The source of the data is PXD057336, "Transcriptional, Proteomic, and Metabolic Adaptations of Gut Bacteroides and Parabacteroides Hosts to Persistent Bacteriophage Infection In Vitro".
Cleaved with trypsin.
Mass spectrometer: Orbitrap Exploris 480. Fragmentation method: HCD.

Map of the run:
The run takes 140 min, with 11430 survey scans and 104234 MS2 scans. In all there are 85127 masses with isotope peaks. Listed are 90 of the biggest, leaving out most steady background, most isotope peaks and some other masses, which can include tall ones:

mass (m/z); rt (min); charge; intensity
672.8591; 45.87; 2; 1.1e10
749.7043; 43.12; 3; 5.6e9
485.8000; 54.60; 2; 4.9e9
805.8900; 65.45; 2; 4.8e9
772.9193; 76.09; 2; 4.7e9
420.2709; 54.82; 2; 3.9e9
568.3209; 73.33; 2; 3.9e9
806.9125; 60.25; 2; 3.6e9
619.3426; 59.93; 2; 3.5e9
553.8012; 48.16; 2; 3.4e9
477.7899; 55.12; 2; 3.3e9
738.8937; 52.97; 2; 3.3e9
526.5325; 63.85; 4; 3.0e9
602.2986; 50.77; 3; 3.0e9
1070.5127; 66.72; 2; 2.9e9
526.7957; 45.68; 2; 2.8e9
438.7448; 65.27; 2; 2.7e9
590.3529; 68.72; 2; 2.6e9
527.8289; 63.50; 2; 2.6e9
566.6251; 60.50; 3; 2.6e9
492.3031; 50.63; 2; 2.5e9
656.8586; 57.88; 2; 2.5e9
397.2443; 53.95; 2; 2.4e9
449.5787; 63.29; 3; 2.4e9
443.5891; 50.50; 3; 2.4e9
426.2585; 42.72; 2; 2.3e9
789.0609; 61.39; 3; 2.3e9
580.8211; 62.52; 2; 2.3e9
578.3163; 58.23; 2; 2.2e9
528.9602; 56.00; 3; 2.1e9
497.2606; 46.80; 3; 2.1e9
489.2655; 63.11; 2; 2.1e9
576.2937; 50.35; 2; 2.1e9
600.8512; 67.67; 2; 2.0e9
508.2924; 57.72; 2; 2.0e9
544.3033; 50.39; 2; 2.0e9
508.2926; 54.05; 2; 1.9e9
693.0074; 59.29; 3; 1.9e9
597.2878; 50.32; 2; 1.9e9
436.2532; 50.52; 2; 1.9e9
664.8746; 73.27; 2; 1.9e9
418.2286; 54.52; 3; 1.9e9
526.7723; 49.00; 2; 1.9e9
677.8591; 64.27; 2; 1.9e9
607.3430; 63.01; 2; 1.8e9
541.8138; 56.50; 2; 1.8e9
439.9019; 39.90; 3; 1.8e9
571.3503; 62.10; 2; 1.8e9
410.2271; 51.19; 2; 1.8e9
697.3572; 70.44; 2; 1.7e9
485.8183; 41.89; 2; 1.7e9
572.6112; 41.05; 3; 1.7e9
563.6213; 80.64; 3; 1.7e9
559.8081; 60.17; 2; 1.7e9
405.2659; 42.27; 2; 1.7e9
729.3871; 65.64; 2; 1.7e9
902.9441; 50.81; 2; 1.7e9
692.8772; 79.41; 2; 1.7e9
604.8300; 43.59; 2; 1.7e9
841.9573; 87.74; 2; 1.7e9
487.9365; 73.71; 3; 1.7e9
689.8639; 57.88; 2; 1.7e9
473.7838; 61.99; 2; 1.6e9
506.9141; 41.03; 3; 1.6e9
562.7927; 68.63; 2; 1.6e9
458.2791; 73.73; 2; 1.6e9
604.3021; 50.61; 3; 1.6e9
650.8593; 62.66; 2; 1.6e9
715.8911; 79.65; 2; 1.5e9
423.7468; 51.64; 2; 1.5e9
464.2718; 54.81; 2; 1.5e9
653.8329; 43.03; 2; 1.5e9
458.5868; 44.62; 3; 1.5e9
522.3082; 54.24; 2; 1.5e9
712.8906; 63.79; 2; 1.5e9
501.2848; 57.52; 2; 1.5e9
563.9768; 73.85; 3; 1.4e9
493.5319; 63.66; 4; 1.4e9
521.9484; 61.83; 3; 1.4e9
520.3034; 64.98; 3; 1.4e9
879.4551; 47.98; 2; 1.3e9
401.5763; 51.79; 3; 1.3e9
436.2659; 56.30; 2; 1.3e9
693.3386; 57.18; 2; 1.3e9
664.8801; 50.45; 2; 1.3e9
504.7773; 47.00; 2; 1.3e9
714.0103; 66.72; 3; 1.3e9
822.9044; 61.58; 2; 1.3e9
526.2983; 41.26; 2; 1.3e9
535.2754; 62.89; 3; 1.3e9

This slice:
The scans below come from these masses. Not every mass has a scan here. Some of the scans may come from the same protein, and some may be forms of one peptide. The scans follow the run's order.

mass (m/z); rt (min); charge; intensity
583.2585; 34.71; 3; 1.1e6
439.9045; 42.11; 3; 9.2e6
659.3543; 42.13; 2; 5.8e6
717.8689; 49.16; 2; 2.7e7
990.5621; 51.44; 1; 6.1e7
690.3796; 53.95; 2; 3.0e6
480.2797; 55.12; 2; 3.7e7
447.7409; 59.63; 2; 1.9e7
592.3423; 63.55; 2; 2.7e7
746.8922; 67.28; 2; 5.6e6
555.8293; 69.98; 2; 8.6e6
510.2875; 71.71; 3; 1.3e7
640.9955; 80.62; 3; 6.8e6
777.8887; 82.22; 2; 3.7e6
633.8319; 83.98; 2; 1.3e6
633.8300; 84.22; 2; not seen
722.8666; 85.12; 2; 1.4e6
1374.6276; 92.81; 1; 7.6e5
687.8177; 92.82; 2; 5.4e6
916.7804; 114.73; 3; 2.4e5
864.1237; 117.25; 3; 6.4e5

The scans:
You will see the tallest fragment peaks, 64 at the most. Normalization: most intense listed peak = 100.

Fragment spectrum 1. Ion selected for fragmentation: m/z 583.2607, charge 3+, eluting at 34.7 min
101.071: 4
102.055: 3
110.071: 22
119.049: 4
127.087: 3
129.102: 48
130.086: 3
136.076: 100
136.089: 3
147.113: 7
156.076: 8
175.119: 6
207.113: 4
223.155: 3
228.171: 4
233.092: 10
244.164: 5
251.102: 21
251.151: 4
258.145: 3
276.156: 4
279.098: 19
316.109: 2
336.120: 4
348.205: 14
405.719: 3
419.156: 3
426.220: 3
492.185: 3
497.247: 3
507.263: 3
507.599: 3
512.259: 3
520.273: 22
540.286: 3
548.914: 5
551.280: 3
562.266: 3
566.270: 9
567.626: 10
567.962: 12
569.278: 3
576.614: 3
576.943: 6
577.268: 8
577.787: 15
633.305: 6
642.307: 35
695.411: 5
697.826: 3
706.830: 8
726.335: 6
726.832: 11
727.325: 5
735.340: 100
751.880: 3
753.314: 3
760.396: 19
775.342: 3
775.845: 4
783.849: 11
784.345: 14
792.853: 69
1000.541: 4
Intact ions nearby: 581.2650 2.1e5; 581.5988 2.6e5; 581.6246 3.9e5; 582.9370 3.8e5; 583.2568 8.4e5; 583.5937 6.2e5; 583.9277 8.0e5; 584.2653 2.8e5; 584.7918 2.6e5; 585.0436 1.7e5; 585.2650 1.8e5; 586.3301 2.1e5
ID: YDGEEDTQDLRHNR, 99%
From: RagB/SusD family nutrient uptake outer membrane protein (DWW10_08160, A0A412YDT1, Bacteroides intestinalis)
Matched peaks: 175.119 [y1] | 426.220 [y3] | 695.411 [y5] | 348.205 [y5++] | 405.719 [y6++] | 520.273 [y8++] | 577.787 [y9++] | 642.307 [y10++] | 706.830 [y11++] | 735.340 [y12++] | 792.853 [y13++] | 279.098 [b2] | 336.120 [b3] | 569.278 [y9-NH3++] | 633.305 [y10-H2O++] | 697.826 [y11-H2O++] | 726.335 [y12-H2O++] | 726.832 [y12-NH3++] | 783.849 [y13-H2O++] | 784.345 [y13-NH3++] | 251.102 [a2] | 101.071 [Imm-Q] | 102.055 [Imm-E] | 110.071 [Imm-H] | 136.076 [Imm-Y]

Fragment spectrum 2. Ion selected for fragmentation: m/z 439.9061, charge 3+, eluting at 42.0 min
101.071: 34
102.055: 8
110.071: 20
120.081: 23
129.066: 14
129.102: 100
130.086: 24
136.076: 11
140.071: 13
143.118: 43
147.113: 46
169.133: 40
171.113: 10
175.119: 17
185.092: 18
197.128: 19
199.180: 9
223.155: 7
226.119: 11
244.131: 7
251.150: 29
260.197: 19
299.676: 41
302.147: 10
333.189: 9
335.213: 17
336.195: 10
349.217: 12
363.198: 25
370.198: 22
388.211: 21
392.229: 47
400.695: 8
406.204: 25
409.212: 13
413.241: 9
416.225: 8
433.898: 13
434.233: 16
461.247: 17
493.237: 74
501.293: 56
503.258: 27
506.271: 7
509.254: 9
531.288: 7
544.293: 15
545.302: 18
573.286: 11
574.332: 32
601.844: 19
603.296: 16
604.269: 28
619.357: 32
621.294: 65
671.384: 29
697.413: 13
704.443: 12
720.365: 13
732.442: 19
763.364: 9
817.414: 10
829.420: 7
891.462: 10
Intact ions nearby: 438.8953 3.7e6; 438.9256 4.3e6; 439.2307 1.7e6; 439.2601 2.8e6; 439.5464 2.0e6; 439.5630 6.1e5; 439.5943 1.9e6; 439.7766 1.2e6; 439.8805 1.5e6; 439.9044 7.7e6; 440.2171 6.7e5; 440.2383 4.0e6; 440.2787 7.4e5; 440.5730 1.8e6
ID: HIHLPVQSGSSR, 99%
From: tRNA-2-methylthio-N(6)-dimethylallyladenosine synthase (miaB, A0A3E4KVE2, Bacteroides intestinalis)
Matched peaks: 175.119 [y1] | 406.204 [y4] | 493.237 [y5] | 621.294 [y6] | 720.365 [y7] | 817.414 [y8] | 409.212 [y8++] | 251.150 [b2] | 388.211 [b3] | 501.293 [b4] | 299.676 [b5++] | 697.413 [b6] | 413.241 [b7++] | 604.269 [y6-NH3] | 302.147 [y6-H2O++] | 400.695 [y8-NH3++] | 370.198 [b3-H2O] | 223.155 [a2] | 433.898 [parent-H2O+++] | 434.233 [parent-NH3+++] | 101.071 [Imm-Q] | 110.071 [Imm-H]

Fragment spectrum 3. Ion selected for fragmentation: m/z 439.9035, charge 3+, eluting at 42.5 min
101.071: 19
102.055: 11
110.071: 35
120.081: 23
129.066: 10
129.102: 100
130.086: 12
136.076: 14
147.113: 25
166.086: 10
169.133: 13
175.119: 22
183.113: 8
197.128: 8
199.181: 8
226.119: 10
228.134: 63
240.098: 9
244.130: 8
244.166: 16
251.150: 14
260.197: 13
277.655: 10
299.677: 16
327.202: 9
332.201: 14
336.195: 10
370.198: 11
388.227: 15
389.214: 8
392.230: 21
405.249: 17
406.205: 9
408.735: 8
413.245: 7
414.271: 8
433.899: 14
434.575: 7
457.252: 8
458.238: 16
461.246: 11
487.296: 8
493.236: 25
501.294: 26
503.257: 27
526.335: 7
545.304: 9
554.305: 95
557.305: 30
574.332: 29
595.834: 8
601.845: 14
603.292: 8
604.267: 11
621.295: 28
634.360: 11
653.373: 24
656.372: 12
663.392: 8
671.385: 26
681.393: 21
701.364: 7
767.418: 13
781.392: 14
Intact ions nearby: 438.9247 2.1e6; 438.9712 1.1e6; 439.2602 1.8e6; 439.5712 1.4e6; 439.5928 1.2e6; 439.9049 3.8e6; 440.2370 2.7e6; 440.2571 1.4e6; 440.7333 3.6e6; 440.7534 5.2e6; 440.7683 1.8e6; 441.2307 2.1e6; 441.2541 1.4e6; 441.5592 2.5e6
The same precursor as scan 2 and at about the same time. The peaks in common include that scan's b2, b4, b5++, y1, y4, y5 and y6.
ID: HIHLPVQSGSSR, 99%
From: tRNA-2-methylthio-N(6)-dimethylallyladenosine synthase (miaB, A0A3E4KVE2, Bacteroides intestinalis)
Matched peaks: 175.119 [y1] | 406.205 [y4] | 493.236 [y5] | 621.295 [y6] | 251.150 [b2] | 501.294 [b4] | 299.677 [b5++] | 604.267 [y6-NH3] | 370.198 [b3-H2O] | 433.899 [parent-H2O+++] | 101.071 [Imm-Q] | 110.071 [Imm-H]
Likely co-fragmented peptide: INVPANPR/2 at m/z 440.75, with 228.134 [b2] | 327.202 [b3] | 457.252 [y4] | 554.305 [y5] | 653.373 [y6] | 767.418 [y7]

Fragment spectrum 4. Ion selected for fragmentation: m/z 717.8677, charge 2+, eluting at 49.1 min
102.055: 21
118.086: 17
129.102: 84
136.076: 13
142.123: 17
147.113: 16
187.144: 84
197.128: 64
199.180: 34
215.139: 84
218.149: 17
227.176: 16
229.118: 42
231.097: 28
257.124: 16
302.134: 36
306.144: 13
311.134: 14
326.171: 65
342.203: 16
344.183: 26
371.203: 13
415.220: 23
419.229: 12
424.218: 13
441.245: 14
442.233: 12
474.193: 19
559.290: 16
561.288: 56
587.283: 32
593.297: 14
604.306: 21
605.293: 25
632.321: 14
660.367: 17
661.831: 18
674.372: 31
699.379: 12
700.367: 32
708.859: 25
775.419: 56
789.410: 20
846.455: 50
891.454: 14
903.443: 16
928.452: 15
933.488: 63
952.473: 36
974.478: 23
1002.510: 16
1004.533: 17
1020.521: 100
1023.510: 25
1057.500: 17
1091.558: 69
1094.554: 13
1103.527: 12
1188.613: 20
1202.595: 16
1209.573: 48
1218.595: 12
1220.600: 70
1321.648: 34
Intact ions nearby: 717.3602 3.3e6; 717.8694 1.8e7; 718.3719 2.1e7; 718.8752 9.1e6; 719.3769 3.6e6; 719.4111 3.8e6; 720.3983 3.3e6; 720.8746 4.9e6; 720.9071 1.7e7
ID: ITEASSATLKGEEV, 99%
From: tRNA-2-methylthio-N(6)-dimethylallyladenosine synthase (miaB, A0A3E4KVE2, Bacteroides intestinalis)
Matched peaks: 118.086 [y1] | 561.288 [y5] | 674.372 [y6] | 775.419 [y7] | 846.455 [y8] | 933.488 [y9] | 1020.521 [y10] | 1091.558 [y11] | 1220.600 [y12] | 1321.648 [y13] | 215.139 [b2] | 344.183 [b3] | 415.220 [b4] | 1188.613 [b12] | 229.118 [y2-H2O] | 1002.510 [y10-H2O] | 1202.595 [y12-H2O] | 197.128 [b2-H2O] | 326.171 [b3-H2O] | 187.144 [a2] | 708.859 [parent-H2O++] | 231.097 [internal TE] | 302.134 [internal TEA] | 102.055 [Imm-E]
Likely co-fragmented peptide: ILDAAYEAAKGDAK/2 at m/z 718.38, with 147.113 [y1] | 218.149 [y2] | 227.176 [b2] | 342.203 [b3] | 660.367 [y7] | 789.410 [y8] | 952.473 [y9] | 1023.510 [y10] | 1094.554 [y11] | 1209.573 [y12] | 1218.595 [b12]

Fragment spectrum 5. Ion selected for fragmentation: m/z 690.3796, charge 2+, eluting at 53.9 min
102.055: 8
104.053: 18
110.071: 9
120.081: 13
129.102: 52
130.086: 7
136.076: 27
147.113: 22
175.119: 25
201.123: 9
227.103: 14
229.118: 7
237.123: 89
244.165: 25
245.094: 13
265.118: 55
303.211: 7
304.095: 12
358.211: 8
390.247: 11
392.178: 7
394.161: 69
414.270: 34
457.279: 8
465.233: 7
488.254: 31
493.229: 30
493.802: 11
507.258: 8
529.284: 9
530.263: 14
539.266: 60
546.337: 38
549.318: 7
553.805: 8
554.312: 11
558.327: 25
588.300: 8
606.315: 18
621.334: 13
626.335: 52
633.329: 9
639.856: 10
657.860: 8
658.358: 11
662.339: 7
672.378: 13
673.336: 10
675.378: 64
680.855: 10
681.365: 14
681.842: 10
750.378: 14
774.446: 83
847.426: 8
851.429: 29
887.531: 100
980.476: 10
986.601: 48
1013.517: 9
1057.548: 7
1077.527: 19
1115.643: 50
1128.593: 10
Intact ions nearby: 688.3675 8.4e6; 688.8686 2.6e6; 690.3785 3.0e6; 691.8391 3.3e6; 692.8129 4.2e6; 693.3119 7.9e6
ID: TYEVLVEGVSKR, 99%
From: tRNA-2-methylthio-N(6)-dimethylallyladenosine synthase (miaB, A0A3E4KVE2, Bacteroides intestinalis)
Matched peaks: 175.119 [y1] | 303.211 [y2] | 390.247 [y3] | 546.337 [y5] | 675.378 [y6] | 774.446 [y7] | 887.531 [y8] | 986.601 [y9] | 493.802 [y9++] | 1115.643 [y10] | 558.327 [y10++] | 639.856 [y11++] | 265.118 [b2] | 394.161 [b3] | 493.229 [b4] | 606.315 [b5] | 658.358 [y6-NH3] | 549.318 [y10-H2O++] | 588.300 [b5-H2O] | 237.123 [a2] | 465.233 [a4] | 201.123 [internal EV-CO] | 229.118 [internal EV] | 102.055 [Imm-E] | 136.076 [Imm-Y]

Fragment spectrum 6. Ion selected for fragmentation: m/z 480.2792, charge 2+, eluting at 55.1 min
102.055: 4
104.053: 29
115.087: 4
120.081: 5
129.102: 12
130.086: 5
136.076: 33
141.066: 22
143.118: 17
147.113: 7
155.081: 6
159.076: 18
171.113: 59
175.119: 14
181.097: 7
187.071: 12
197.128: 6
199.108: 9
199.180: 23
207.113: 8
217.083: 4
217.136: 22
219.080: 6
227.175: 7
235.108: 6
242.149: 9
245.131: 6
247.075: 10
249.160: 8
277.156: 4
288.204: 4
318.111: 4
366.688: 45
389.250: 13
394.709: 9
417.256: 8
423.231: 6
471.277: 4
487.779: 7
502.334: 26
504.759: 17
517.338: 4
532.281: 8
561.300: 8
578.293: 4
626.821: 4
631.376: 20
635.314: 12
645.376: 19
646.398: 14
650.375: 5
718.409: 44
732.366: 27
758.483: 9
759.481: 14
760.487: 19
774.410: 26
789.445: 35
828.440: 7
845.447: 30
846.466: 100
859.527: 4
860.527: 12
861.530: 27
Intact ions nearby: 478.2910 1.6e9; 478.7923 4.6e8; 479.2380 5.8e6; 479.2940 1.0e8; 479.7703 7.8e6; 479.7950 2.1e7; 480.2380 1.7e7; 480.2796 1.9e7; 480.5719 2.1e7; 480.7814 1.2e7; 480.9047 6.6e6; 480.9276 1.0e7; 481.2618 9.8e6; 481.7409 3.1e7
ID: LGASEITLR, 99%
From: Ribose 5-phosphate isomerase A (rpiA, A0A6N2U2N8, Bacteroides intestinalis)
Matched peaks: 175.119 [y1] | 288.204 [y2] | 389.250 [y3] | 502.334 [y4] | 631.376 [y5] | 718.409 [y6] | 789.445 [y7] | 846.466 [y8] | 171.113 [b2] | 242.149 [b3] | 143.118 [a2] | 471.277 [parent-H2O++] | 102.055 [Imm-E]
Likely co-fragmented peptide: ADMLYAEIDRNK/3 at m/z 480.24, with 147.113 [y1] | 187.071 [b2] | 318.111 [b3] | 417.256 [y3] | 532.281 [y4] | 774.410 [y6] | 845.447 [y7]

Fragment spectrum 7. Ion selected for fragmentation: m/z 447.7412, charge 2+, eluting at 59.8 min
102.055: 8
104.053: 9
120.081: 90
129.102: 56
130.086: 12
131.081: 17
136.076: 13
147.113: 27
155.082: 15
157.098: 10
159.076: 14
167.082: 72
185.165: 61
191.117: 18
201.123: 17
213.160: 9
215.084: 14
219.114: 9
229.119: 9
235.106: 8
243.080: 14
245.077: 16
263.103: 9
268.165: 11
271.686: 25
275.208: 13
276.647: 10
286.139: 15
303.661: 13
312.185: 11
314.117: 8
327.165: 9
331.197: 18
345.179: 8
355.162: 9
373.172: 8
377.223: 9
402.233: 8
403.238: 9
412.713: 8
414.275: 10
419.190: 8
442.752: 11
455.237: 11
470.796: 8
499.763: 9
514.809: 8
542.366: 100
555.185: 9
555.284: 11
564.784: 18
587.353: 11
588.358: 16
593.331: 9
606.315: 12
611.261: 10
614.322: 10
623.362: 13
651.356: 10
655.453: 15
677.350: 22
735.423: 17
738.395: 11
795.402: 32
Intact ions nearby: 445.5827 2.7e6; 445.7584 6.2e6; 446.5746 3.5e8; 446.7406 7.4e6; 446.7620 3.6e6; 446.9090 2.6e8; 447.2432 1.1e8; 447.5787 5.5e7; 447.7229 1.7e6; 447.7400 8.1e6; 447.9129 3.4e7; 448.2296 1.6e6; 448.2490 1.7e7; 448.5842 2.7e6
ID: VGDFVMVK, 99%
From: tRNA-2-methylthio-N(6)-dimethylallyladenosine synthase (miaB, A0A3E4KVE2, Bacteroides intestinalis)
Matched peaks: 147.113 [y1] | 377.223 [y3] | 623.362 [y5] | 312.185 [y5++] | 738.395 [y6] | 795.402 [y7] | 157.098 [b2] | 419.190 [b4] | 130.086 [y1-NH3] | 129.102 [a2] | 104.053 [Imm-M] | 120.081 [Imm-F]

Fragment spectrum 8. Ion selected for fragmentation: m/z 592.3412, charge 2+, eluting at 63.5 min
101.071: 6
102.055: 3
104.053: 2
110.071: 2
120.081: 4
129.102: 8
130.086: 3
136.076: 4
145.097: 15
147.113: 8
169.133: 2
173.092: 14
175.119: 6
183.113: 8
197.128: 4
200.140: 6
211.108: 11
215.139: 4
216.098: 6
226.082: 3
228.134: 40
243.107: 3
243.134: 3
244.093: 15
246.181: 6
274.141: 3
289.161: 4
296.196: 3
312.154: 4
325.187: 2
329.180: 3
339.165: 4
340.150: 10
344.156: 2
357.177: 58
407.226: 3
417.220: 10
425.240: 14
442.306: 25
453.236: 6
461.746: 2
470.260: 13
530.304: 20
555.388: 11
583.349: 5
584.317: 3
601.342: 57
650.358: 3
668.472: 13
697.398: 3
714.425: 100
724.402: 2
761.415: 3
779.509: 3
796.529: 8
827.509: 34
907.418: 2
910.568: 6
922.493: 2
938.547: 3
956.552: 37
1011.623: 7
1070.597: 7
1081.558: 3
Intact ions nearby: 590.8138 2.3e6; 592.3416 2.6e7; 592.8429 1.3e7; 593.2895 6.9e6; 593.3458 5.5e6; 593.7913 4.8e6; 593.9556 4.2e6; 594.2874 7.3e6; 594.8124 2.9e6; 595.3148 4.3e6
ID: LNEIIALQNR, 99%
From: tRNA-2-methylthio-N(6)-dimethylallyladenosine synthase (miaB, A0A3E4KVE2, Bacteroides intestinalis)
Matched peaks: 175.119 [y1] | 289.161 [y2] | 417.220 [y3] | 530.304 [y4] | 601.342 [y5] | 714.425 [y6] | 827.509 [y7] | 956.552 [y8] | 1070.597 [y9] | 228.134 [b2] | 357.177 [b3] | 470.260 [b4] | 583.349 [b5] | 584.317 [y5-NH3] | 697.398 [y6-NH3] | 938.547 [y8-H2O] | 211.108 [b2-NH3] | 339.165 [b3-H2O] | 340.150 [b3-NH3] | 453.236 [b4-NH3] | 200.140 [a2] | 329.180 [a3] | 215.139 [internal EI-CO] | 216.098 [internal NE-CO] | 226.082 [internal NE-H2O] | 243.107 [internal QN] | 243.134 [internal EI] | 244.093 [internal NE] | 101.071 [Imm-Q] | 102.055 [Imm-E]
Likely co-fragmented peptide: TATNQLLPVVK/2 at m/z 592.35, with 147.113 [y1] | 173.092 [b2] | 246.181 [y2] | 274.141 [b3] | 442.306 [y4] | 555.388 [y5] | 668.472 [y6] | 796.529 [y7] | 910.568 [y8] | 1011.623 [y9]

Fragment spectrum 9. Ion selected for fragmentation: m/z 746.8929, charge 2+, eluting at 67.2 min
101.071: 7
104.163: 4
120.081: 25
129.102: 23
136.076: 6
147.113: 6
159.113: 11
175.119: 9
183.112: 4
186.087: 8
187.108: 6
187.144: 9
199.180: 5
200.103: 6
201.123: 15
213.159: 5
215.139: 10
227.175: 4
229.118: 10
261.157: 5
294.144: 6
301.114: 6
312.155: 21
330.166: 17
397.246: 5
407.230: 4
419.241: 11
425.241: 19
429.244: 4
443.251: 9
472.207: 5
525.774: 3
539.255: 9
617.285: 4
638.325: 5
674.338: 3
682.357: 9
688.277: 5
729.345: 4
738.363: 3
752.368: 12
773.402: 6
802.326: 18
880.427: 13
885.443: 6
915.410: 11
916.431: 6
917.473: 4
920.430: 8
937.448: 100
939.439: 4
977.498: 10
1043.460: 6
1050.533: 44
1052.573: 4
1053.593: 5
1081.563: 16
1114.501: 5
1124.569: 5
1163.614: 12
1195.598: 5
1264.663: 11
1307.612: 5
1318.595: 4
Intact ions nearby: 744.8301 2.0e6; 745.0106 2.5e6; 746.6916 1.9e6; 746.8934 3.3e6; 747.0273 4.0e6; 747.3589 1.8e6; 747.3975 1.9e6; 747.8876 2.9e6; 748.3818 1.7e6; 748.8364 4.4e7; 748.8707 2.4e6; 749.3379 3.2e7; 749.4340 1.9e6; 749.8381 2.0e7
ID: EVTLLGQNVNSYR, 99%
From: tRNA-2-methylthio-N(6)-dimethylallyladenosine synthase (miaB, A0A3E4KVE2, Bacteroides intestinalis)
Matched peaks: 175.119 [y1] | 539.255 [y4] | 638.325 [y5] | 752.368 [y6] | 880.427 [y7] | 937.448 [y8] | 1050.533 [y9] | 525.774 [y9++] | 1163.614 [y10] | 1264.663 [y11] | 229.118 [b2] | 330.166 [b3] | 443.251 [b4] | 920.430 [y8-NH3] | 312.155 [b3-H2O] | 425.241 [b4-H2O] | 201.123 [a2] | 186.087 [internal GQ] | 187.144 [internal TL-CO] | 199.180 [internal LL-CO] | 215.139 [internal TL] | 227.175 [internal LL] | 101.071 [Imm-Q] | 136.076 [Imm-Y]
Likely co-fragmented peptide: KLTDSEVFGFAQINSEHC(+57.02)R/3 at m/z 746.69, with 472.207 [y3] | 674.338 [b6] | 773.402 [b7] | 802.326 [y6] | 915.410 [y7] | 977.498 [b9] | 1114.501 [y9] | 1124.569 [b10] | 1195.598 [b11] | 1318.595 [y11]

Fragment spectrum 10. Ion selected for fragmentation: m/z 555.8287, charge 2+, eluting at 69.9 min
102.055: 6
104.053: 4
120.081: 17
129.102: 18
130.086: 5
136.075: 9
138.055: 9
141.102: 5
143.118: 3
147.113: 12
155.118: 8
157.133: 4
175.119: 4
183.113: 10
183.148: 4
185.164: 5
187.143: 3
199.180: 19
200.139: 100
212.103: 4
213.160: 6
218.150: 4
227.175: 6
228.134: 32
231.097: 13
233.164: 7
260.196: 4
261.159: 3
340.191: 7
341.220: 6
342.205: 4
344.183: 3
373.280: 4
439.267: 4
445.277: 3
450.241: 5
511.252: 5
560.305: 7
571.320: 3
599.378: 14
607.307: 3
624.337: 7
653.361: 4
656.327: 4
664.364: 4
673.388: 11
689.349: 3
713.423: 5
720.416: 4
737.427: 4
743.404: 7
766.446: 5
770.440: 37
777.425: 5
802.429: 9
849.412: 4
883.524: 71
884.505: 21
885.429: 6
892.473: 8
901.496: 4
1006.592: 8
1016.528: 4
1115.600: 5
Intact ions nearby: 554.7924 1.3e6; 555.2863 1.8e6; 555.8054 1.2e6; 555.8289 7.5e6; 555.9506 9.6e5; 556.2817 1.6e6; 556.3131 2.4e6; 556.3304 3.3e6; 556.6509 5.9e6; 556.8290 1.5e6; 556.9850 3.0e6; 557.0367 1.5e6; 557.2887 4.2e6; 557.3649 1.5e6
ID: NILGNPELLK, 99%
From: Peptidase M16 inactive domain protein (BILFYP9_03969, A0A6N2WYE6, Bacteroides intestinalis)
Matched peaks: 147.113 [y1] | 260.196 [y2] | 373.280 [y3] | 599.378 [y5] | 713.423 [y6] | 770.440 [y7] | 883.524 [y8] | 228.134 [b2] | 341.220 [b3] | 129.102 [y1-H2O] | 130.086 [y1-NH3] | 200.139 [a2] | 199.180 [internal IL-CO] | 212.103 [internal NP] | 227.175 [internal IL] | 102.055 [Imm-E]
Likely co-fragmented peptide: LPNKVVDVEIDNLAK/3 at m/z 556.32, with 218.150 [y2] | 445.277 [y4] | 560.305 [y5] | 673.388 [y6] | 766.446 [b7] | 802.429 [y7] | 901.496 [y8] | 1016.528 [y9] | 1115.600 [y10]

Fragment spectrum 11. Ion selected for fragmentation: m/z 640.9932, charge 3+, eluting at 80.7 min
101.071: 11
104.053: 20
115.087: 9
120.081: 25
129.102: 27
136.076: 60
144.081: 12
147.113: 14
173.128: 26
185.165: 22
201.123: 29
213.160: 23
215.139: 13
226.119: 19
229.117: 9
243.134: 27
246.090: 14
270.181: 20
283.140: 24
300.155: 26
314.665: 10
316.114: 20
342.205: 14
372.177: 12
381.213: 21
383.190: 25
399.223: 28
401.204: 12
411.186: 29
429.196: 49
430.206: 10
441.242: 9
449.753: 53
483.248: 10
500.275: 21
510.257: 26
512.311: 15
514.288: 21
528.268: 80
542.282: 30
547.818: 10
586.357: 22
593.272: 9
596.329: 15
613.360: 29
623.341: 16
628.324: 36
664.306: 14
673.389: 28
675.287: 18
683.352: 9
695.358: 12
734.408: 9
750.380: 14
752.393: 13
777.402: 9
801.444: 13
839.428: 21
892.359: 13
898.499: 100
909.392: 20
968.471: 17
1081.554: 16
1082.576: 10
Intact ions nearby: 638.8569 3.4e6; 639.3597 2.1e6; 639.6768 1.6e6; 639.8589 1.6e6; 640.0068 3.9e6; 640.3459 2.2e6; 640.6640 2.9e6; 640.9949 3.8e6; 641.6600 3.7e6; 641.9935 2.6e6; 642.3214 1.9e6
ID: no reliable match
Seems to contain ions of: MNPGQFYALPQSPQTLK/3 at m/z 640.66, with 147.113 [y1] | 246.090 [b2] | 586.357 [y5] | 673.389 [y6] | 801.444 [y7] | 898.499 [y8] | 909.392 [b8]

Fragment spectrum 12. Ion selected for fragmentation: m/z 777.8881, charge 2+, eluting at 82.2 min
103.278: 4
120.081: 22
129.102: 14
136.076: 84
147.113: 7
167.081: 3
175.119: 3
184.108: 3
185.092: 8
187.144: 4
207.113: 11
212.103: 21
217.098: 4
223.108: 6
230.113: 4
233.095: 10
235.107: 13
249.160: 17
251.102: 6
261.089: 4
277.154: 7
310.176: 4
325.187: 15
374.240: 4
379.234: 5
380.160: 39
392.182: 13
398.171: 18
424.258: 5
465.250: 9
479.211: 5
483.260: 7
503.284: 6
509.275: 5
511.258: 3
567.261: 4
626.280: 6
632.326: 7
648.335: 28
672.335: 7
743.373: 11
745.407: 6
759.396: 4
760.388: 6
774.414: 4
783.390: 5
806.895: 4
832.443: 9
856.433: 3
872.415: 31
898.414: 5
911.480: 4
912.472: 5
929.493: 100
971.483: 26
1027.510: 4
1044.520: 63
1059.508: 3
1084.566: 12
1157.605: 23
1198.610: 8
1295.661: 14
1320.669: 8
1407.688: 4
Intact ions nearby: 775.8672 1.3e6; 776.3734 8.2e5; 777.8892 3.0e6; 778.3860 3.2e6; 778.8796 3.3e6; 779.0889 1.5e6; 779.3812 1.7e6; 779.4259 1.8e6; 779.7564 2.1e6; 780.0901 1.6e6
ID: FSYIDPSLEENLK, 99%
From: Ribose 5-phosphate isomerase A (rpiA, A0A6N2U2N8, Bacteroides intestinalis)
Matched peaks: 147.113 [y1] | 374.240 [y3] | 503.284 [y4] | 632.326 [y5] | 745.407 [y6] | 832.443 [y7] | 929.493 [y8] | 465.250 [y8++] | 1044.520 [y9] | 1157.605 [y10] | 1320.669 [y11] | 1407.688 [y12] | 235.107 [b2] | 398.171 [b3] | 511.258 [b4] | 626.280 [b5] | 129.102 [y1-H2O] | 911.480 [y8-H2O] | 912.472 [y8-NH3] | 217.098 [b2-H2O] | 380.160 [b3-H2O] | 207.113 [a2] | 483.260 [a4] | 167.081 [internal PS-H2O] | 185.092 [internal PS] | 223.108 [internal SY-CO] | 249.160 [internal YI-CO] | 251.102 [internal SY] | 277.154 [internal YI] | 392.182 [internal YID] | 479.211 [internal SYID] | 120.081 [Imm-F] | 136.076 [Imm-Y]
Likely co-fragmented peptide: EMPNLVEAYAQYK/2 at m/z 778.38, with 261.089 [b2] | 310.176 [y2] | 509.275 [y4] | 672.335 [y5] | 743.373 [y6] | 872.415 [y7] | 971.483 [y8] | 1084.566 [y9] | 1198.610 [y10] | 1295.661 [y11]

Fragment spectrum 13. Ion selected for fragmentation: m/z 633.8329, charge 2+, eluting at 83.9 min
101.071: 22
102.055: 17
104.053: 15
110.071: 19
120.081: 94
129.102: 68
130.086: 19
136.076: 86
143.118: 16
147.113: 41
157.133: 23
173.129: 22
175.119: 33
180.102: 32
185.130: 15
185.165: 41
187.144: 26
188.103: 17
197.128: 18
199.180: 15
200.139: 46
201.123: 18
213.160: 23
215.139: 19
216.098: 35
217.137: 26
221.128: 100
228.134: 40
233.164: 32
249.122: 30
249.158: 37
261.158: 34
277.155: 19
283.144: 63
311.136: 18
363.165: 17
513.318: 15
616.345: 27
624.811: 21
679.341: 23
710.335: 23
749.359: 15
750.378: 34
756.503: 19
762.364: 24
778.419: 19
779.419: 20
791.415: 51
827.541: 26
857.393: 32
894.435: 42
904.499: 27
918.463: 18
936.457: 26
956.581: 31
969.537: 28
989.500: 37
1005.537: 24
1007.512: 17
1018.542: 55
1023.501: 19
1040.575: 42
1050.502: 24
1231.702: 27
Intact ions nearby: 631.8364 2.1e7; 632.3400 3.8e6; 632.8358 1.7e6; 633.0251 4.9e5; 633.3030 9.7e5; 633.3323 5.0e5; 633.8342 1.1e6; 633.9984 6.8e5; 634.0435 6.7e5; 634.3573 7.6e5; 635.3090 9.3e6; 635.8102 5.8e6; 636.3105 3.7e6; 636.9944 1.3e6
ID: TFNLSDIDLTK, 90%
From: arsenite-transporting ATPase (arsA, A0AAQ0LP24, Bacteroides intestinalis)
Matched peaks: 147.113 [y1] | 791.415 [y7] | 904.499 [y8] | 1018.542 [y9] | 249.122 [b2] | 363.165 [b3] | 129.102 [y1-H2O] | 130.086 [y1-NH3] | 221.128 [a2] | 120.081 [Imm-F]

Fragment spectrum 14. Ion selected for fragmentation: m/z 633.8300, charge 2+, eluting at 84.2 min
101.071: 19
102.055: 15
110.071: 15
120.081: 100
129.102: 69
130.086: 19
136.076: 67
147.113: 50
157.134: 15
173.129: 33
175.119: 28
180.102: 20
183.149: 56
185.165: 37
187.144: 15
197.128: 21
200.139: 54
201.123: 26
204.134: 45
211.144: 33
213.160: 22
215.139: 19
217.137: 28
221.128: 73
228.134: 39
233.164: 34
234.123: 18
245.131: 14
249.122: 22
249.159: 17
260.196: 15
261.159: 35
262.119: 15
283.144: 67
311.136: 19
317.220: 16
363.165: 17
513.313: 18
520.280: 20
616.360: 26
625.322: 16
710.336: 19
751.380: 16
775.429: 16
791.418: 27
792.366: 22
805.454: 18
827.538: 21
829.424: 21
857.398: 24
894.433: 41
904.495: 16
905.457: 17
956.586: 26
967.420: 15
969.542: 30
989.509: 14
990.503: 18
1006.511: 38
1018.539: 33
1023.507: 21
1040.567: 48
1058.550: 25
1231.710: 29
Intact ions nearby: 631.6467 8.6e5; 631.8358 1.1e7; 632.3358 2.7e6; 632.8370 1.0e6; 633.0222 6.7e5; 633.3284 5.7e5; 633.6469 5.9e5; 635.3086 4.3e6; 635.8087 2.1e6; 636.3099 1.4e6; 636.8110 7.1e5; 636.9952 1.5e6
Same precursor as scan 13 and at about the same time. Shared peaks include that scan's b2, b3, y1, y7, y8 and y9.
ID: TFNLSDIDLTK, 90%
From: arsenite-transporting ATPase (arsA, A0AAQ0LP24, Bacteroides intestinalis)
Matched peaks: 147.113 [y1] | 791.418 [y7] | 904.495 [y8] | 1018.539 [y9] | 249.122 [b2] | 363.165 [b3] | 129.102 [y1-H2O] | 130.086 [y1-NH3] | 221.128 [a2] | 625.322 [parent-NH3++] | 120.081 [Imm-F]

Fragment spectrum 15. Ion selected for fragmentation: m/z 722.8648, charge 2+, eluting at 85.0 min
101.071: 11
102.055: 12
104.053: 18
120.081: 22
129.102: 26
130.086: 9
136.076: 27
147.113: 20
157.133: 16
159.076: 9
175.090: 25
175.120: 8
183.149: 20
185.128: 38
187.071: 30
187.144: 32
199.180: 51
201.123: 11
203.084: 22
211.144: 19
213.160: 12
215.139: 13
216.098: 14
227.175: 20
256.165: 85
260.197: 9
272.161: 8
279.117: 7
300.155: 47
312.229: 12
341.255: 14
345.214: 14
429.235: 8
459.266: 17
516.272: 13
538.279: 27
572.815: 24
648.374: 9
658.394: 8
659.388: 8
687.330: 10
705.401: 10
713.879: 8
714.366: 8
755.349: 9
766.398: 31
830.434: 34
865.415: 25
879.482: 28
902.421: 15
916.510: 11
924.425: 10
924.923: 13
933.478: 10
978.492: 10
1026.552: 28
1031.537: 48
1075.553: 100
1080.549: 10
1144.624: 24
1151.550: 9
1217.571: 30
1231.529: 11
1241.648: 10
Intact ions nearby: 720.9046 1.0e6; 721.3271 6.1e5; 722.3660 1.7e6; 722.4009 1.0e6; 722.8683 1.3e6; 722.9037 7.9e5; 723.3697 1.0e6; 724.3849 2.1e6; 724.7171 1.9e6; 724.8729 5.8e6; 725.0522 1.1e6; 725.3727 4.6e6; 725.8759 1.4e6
ID: YSLFNNGPIFSGK with an M+1 precursor, 75%; or KVDMSSFENFIK, 10%; or other, 15%
More than one sequence is compatible with the scan.
From: RagB/SusD family nutrient uptake outer membrane protein (DWW10_08160, A0A412YDT1, Bacteroides intestinalis), if the peptide is right
Matched peaks, assuming the first: 147.113 [y1] | 648.374 [y6] | 705.401 [y7] | 933.478 [y9] | 1080.549 [y10] | 129.102 [y1-H2O] | 130.086 [y1-NH3] | 120.081 [Imm-F] | 136.076 [Imm-Y]

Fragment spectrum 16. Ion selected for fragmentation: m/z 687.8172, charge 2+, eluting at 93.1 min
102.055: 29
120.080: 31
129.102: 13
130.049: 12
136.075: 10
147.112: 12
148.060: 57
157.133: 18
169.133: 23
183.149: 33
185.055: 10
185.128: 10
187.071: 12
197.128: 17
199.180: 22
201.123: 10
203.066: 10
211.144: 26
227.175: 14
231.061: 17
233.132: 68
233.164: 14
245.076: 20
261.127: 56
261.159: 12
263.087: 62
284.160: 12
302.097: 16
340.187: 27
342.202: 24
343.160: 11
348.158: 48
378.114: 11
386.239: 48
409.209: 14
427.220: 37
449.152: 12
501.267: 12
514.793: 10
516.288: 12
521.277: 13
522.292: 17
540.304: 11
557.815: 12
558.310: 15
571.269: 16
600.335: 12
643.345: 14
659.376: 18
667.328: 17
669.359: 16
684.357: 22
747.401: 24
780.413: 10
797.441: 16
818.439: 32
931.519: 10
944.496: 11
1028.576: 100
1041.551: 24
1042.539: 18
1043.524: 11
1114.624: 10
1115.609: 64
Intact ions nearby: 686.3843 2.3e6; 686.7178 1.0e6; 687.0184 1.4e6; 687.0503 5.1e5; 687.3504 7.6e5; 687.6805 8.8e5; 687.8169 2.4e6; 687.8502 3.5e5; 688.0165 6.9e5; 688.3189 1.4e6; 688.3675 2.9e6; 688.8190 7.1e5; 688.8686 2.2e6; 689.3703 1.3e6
ID: ILDIDNLEADDE, 99%
From: DNA-binding response regulator (DWZ32_07315, A0A415NE60, Bacteroides intestinalis)
Matched peaks: 148.060 [y1] | 263.087 [y2] | 378.114 [y3] | 449.152 [y4] | 227.175 [b2] | 342.202 [b3] | 684.357 [b6] | 797.441 [b7] | 130.049 [y1-H2O] | 245.076 [y2-H2O] | 667.328 [b6-NH3] | 780.413 [b7-NH3] | 199.180 [a2] | 302.097 [internal ADD] | 343.160 [internal IDN] | 102.055 [Imm-E]
Likely co-fragmented peptide: M(+15.99)ISPLAFVDPAAK/2 at m/z 688.37, with 147.112 [y1] | 261.127 [b2] | 348.158 [b3] | 386.239 [y4] | 501.267 [y5] | 600.335 [y6] | 747.401 [y7] | 818.439 [y8] | 931.519 [y9] | 1028.576 [y10] | 1115.609 [y11]

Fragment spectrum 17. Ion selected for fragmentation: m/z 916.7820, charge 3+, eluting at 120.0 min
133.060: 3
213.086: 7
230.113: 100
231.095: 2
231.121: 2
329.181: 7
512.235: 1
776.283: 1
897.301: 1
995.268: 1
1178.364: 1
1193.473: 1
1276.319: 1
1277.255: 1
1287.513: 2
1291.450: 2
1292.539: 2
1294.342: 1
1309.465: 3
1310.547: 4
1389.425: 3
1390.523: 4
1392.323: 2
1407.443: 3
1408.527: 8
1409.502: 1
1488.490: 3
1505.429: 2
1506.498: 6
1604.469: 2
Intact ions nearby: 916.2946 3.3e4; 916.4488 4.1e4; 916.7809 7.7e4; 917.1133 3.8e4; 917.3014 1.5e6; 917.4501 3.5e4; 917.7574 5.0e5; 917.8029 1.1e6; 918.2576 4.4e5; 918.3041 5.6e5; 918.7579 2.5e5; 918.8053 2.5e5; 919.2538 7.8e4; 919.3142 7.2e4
ID: unassigned

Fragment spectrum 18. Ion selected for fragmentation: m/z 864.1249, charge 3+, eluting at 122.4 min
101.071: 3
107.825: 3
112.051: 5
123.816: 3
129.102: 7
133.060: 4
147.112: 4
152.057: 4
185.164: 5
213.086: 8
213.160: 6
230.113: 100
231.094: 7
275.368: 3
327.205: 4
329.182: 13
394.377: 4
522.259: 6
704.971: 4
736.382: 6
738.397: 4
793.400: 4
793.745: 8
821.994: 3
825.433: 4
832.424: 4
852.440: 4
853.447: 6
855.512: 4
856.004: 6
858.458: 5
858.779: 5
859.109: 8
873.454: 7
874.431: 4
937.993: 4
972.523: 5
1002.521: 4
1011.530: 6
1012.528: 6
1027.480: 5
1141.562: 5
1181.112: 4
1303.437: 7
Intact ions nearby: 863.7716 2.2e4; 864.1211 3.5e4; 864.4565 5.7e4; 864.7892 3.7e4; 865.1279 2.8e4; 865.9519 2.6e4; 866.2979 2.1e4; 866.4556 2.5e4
ID: not identified

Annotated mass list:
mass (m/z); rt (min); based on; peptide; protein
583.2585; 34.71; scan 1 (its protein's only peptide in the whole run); YDGEEDTQDLRHNR; RagB/SusD family nutrient uptake outer membrane protein (A0A412YDT1) (rests on one peptide)
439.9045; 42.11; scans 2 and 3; HIHLPVQSGSSR; miaB
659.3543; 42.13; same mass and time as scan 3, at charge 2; HIHLPVQSGSSR; miaB
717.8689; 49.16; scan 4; ITEASSATLKGEEV; miaB
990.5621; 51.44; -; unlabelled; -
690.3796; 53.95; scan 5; TYEVLVEGVSKR; miaB
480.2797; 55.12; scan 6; LGASEITLR; rpiA
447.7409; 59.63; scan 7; VGDFVMVK; miaB
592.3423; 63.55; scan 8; LNEIIALQNR; miaB
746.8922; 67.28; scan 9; EVTLLGQNVNSYR; miaB
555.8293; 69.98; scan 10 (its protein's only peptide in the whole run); NILGNPELLK; Peptidase M16 inactive domain protein (A0A6N2WYE6) (rests on one peptide)
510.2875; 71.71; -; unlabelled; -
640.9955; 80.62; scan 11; unlabelled; -
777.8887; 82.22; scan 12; FSYIDPSLEENLK; rpiA
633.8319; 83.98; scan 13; TFNLSDIDLTK; arsA
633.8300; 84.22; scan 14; TFNLSDIDLTK; arsA
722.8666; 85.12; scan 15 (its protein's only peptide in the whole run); YSLFNNGPIFSGK with an M+1 precursor (uncertain); RagB/SusD family nutrient uptake outer membrane protein (A0A412YDT1), if the peptide is right (rests on one peptide)
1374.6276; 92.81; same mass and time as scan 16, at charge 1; ILDIDNLEADDE; DNA-binding response regulator (A0A415NE60)
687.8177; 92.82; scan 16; ILDIDNLEADDE; DNA-binding response regulator (A0A415NE60)
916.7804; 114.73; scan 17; unlabelled; -
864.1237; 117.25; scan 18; unlabelled; -

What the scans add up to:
- Scans 2, 3, 4, 5, 7, 8 and 9: 6 peptides of tRNA-2-methylthio-N(6)-dimethylallyladenosine synthase (miaB, A0A3E4KVE2, Bacteroides intestinalis). These scans cover residues 209-221, 275-286, 377-386, 399-410 and 434-455 of its 455 residues.
- Scans 6 and 12: 2 peptides of Ribose 5-phosphate isomerase A (rpiA, A0A6N2U2N8, Bacteroides intestinalis). These scans cover residues 169-177 and 199-211 of its 233 residues.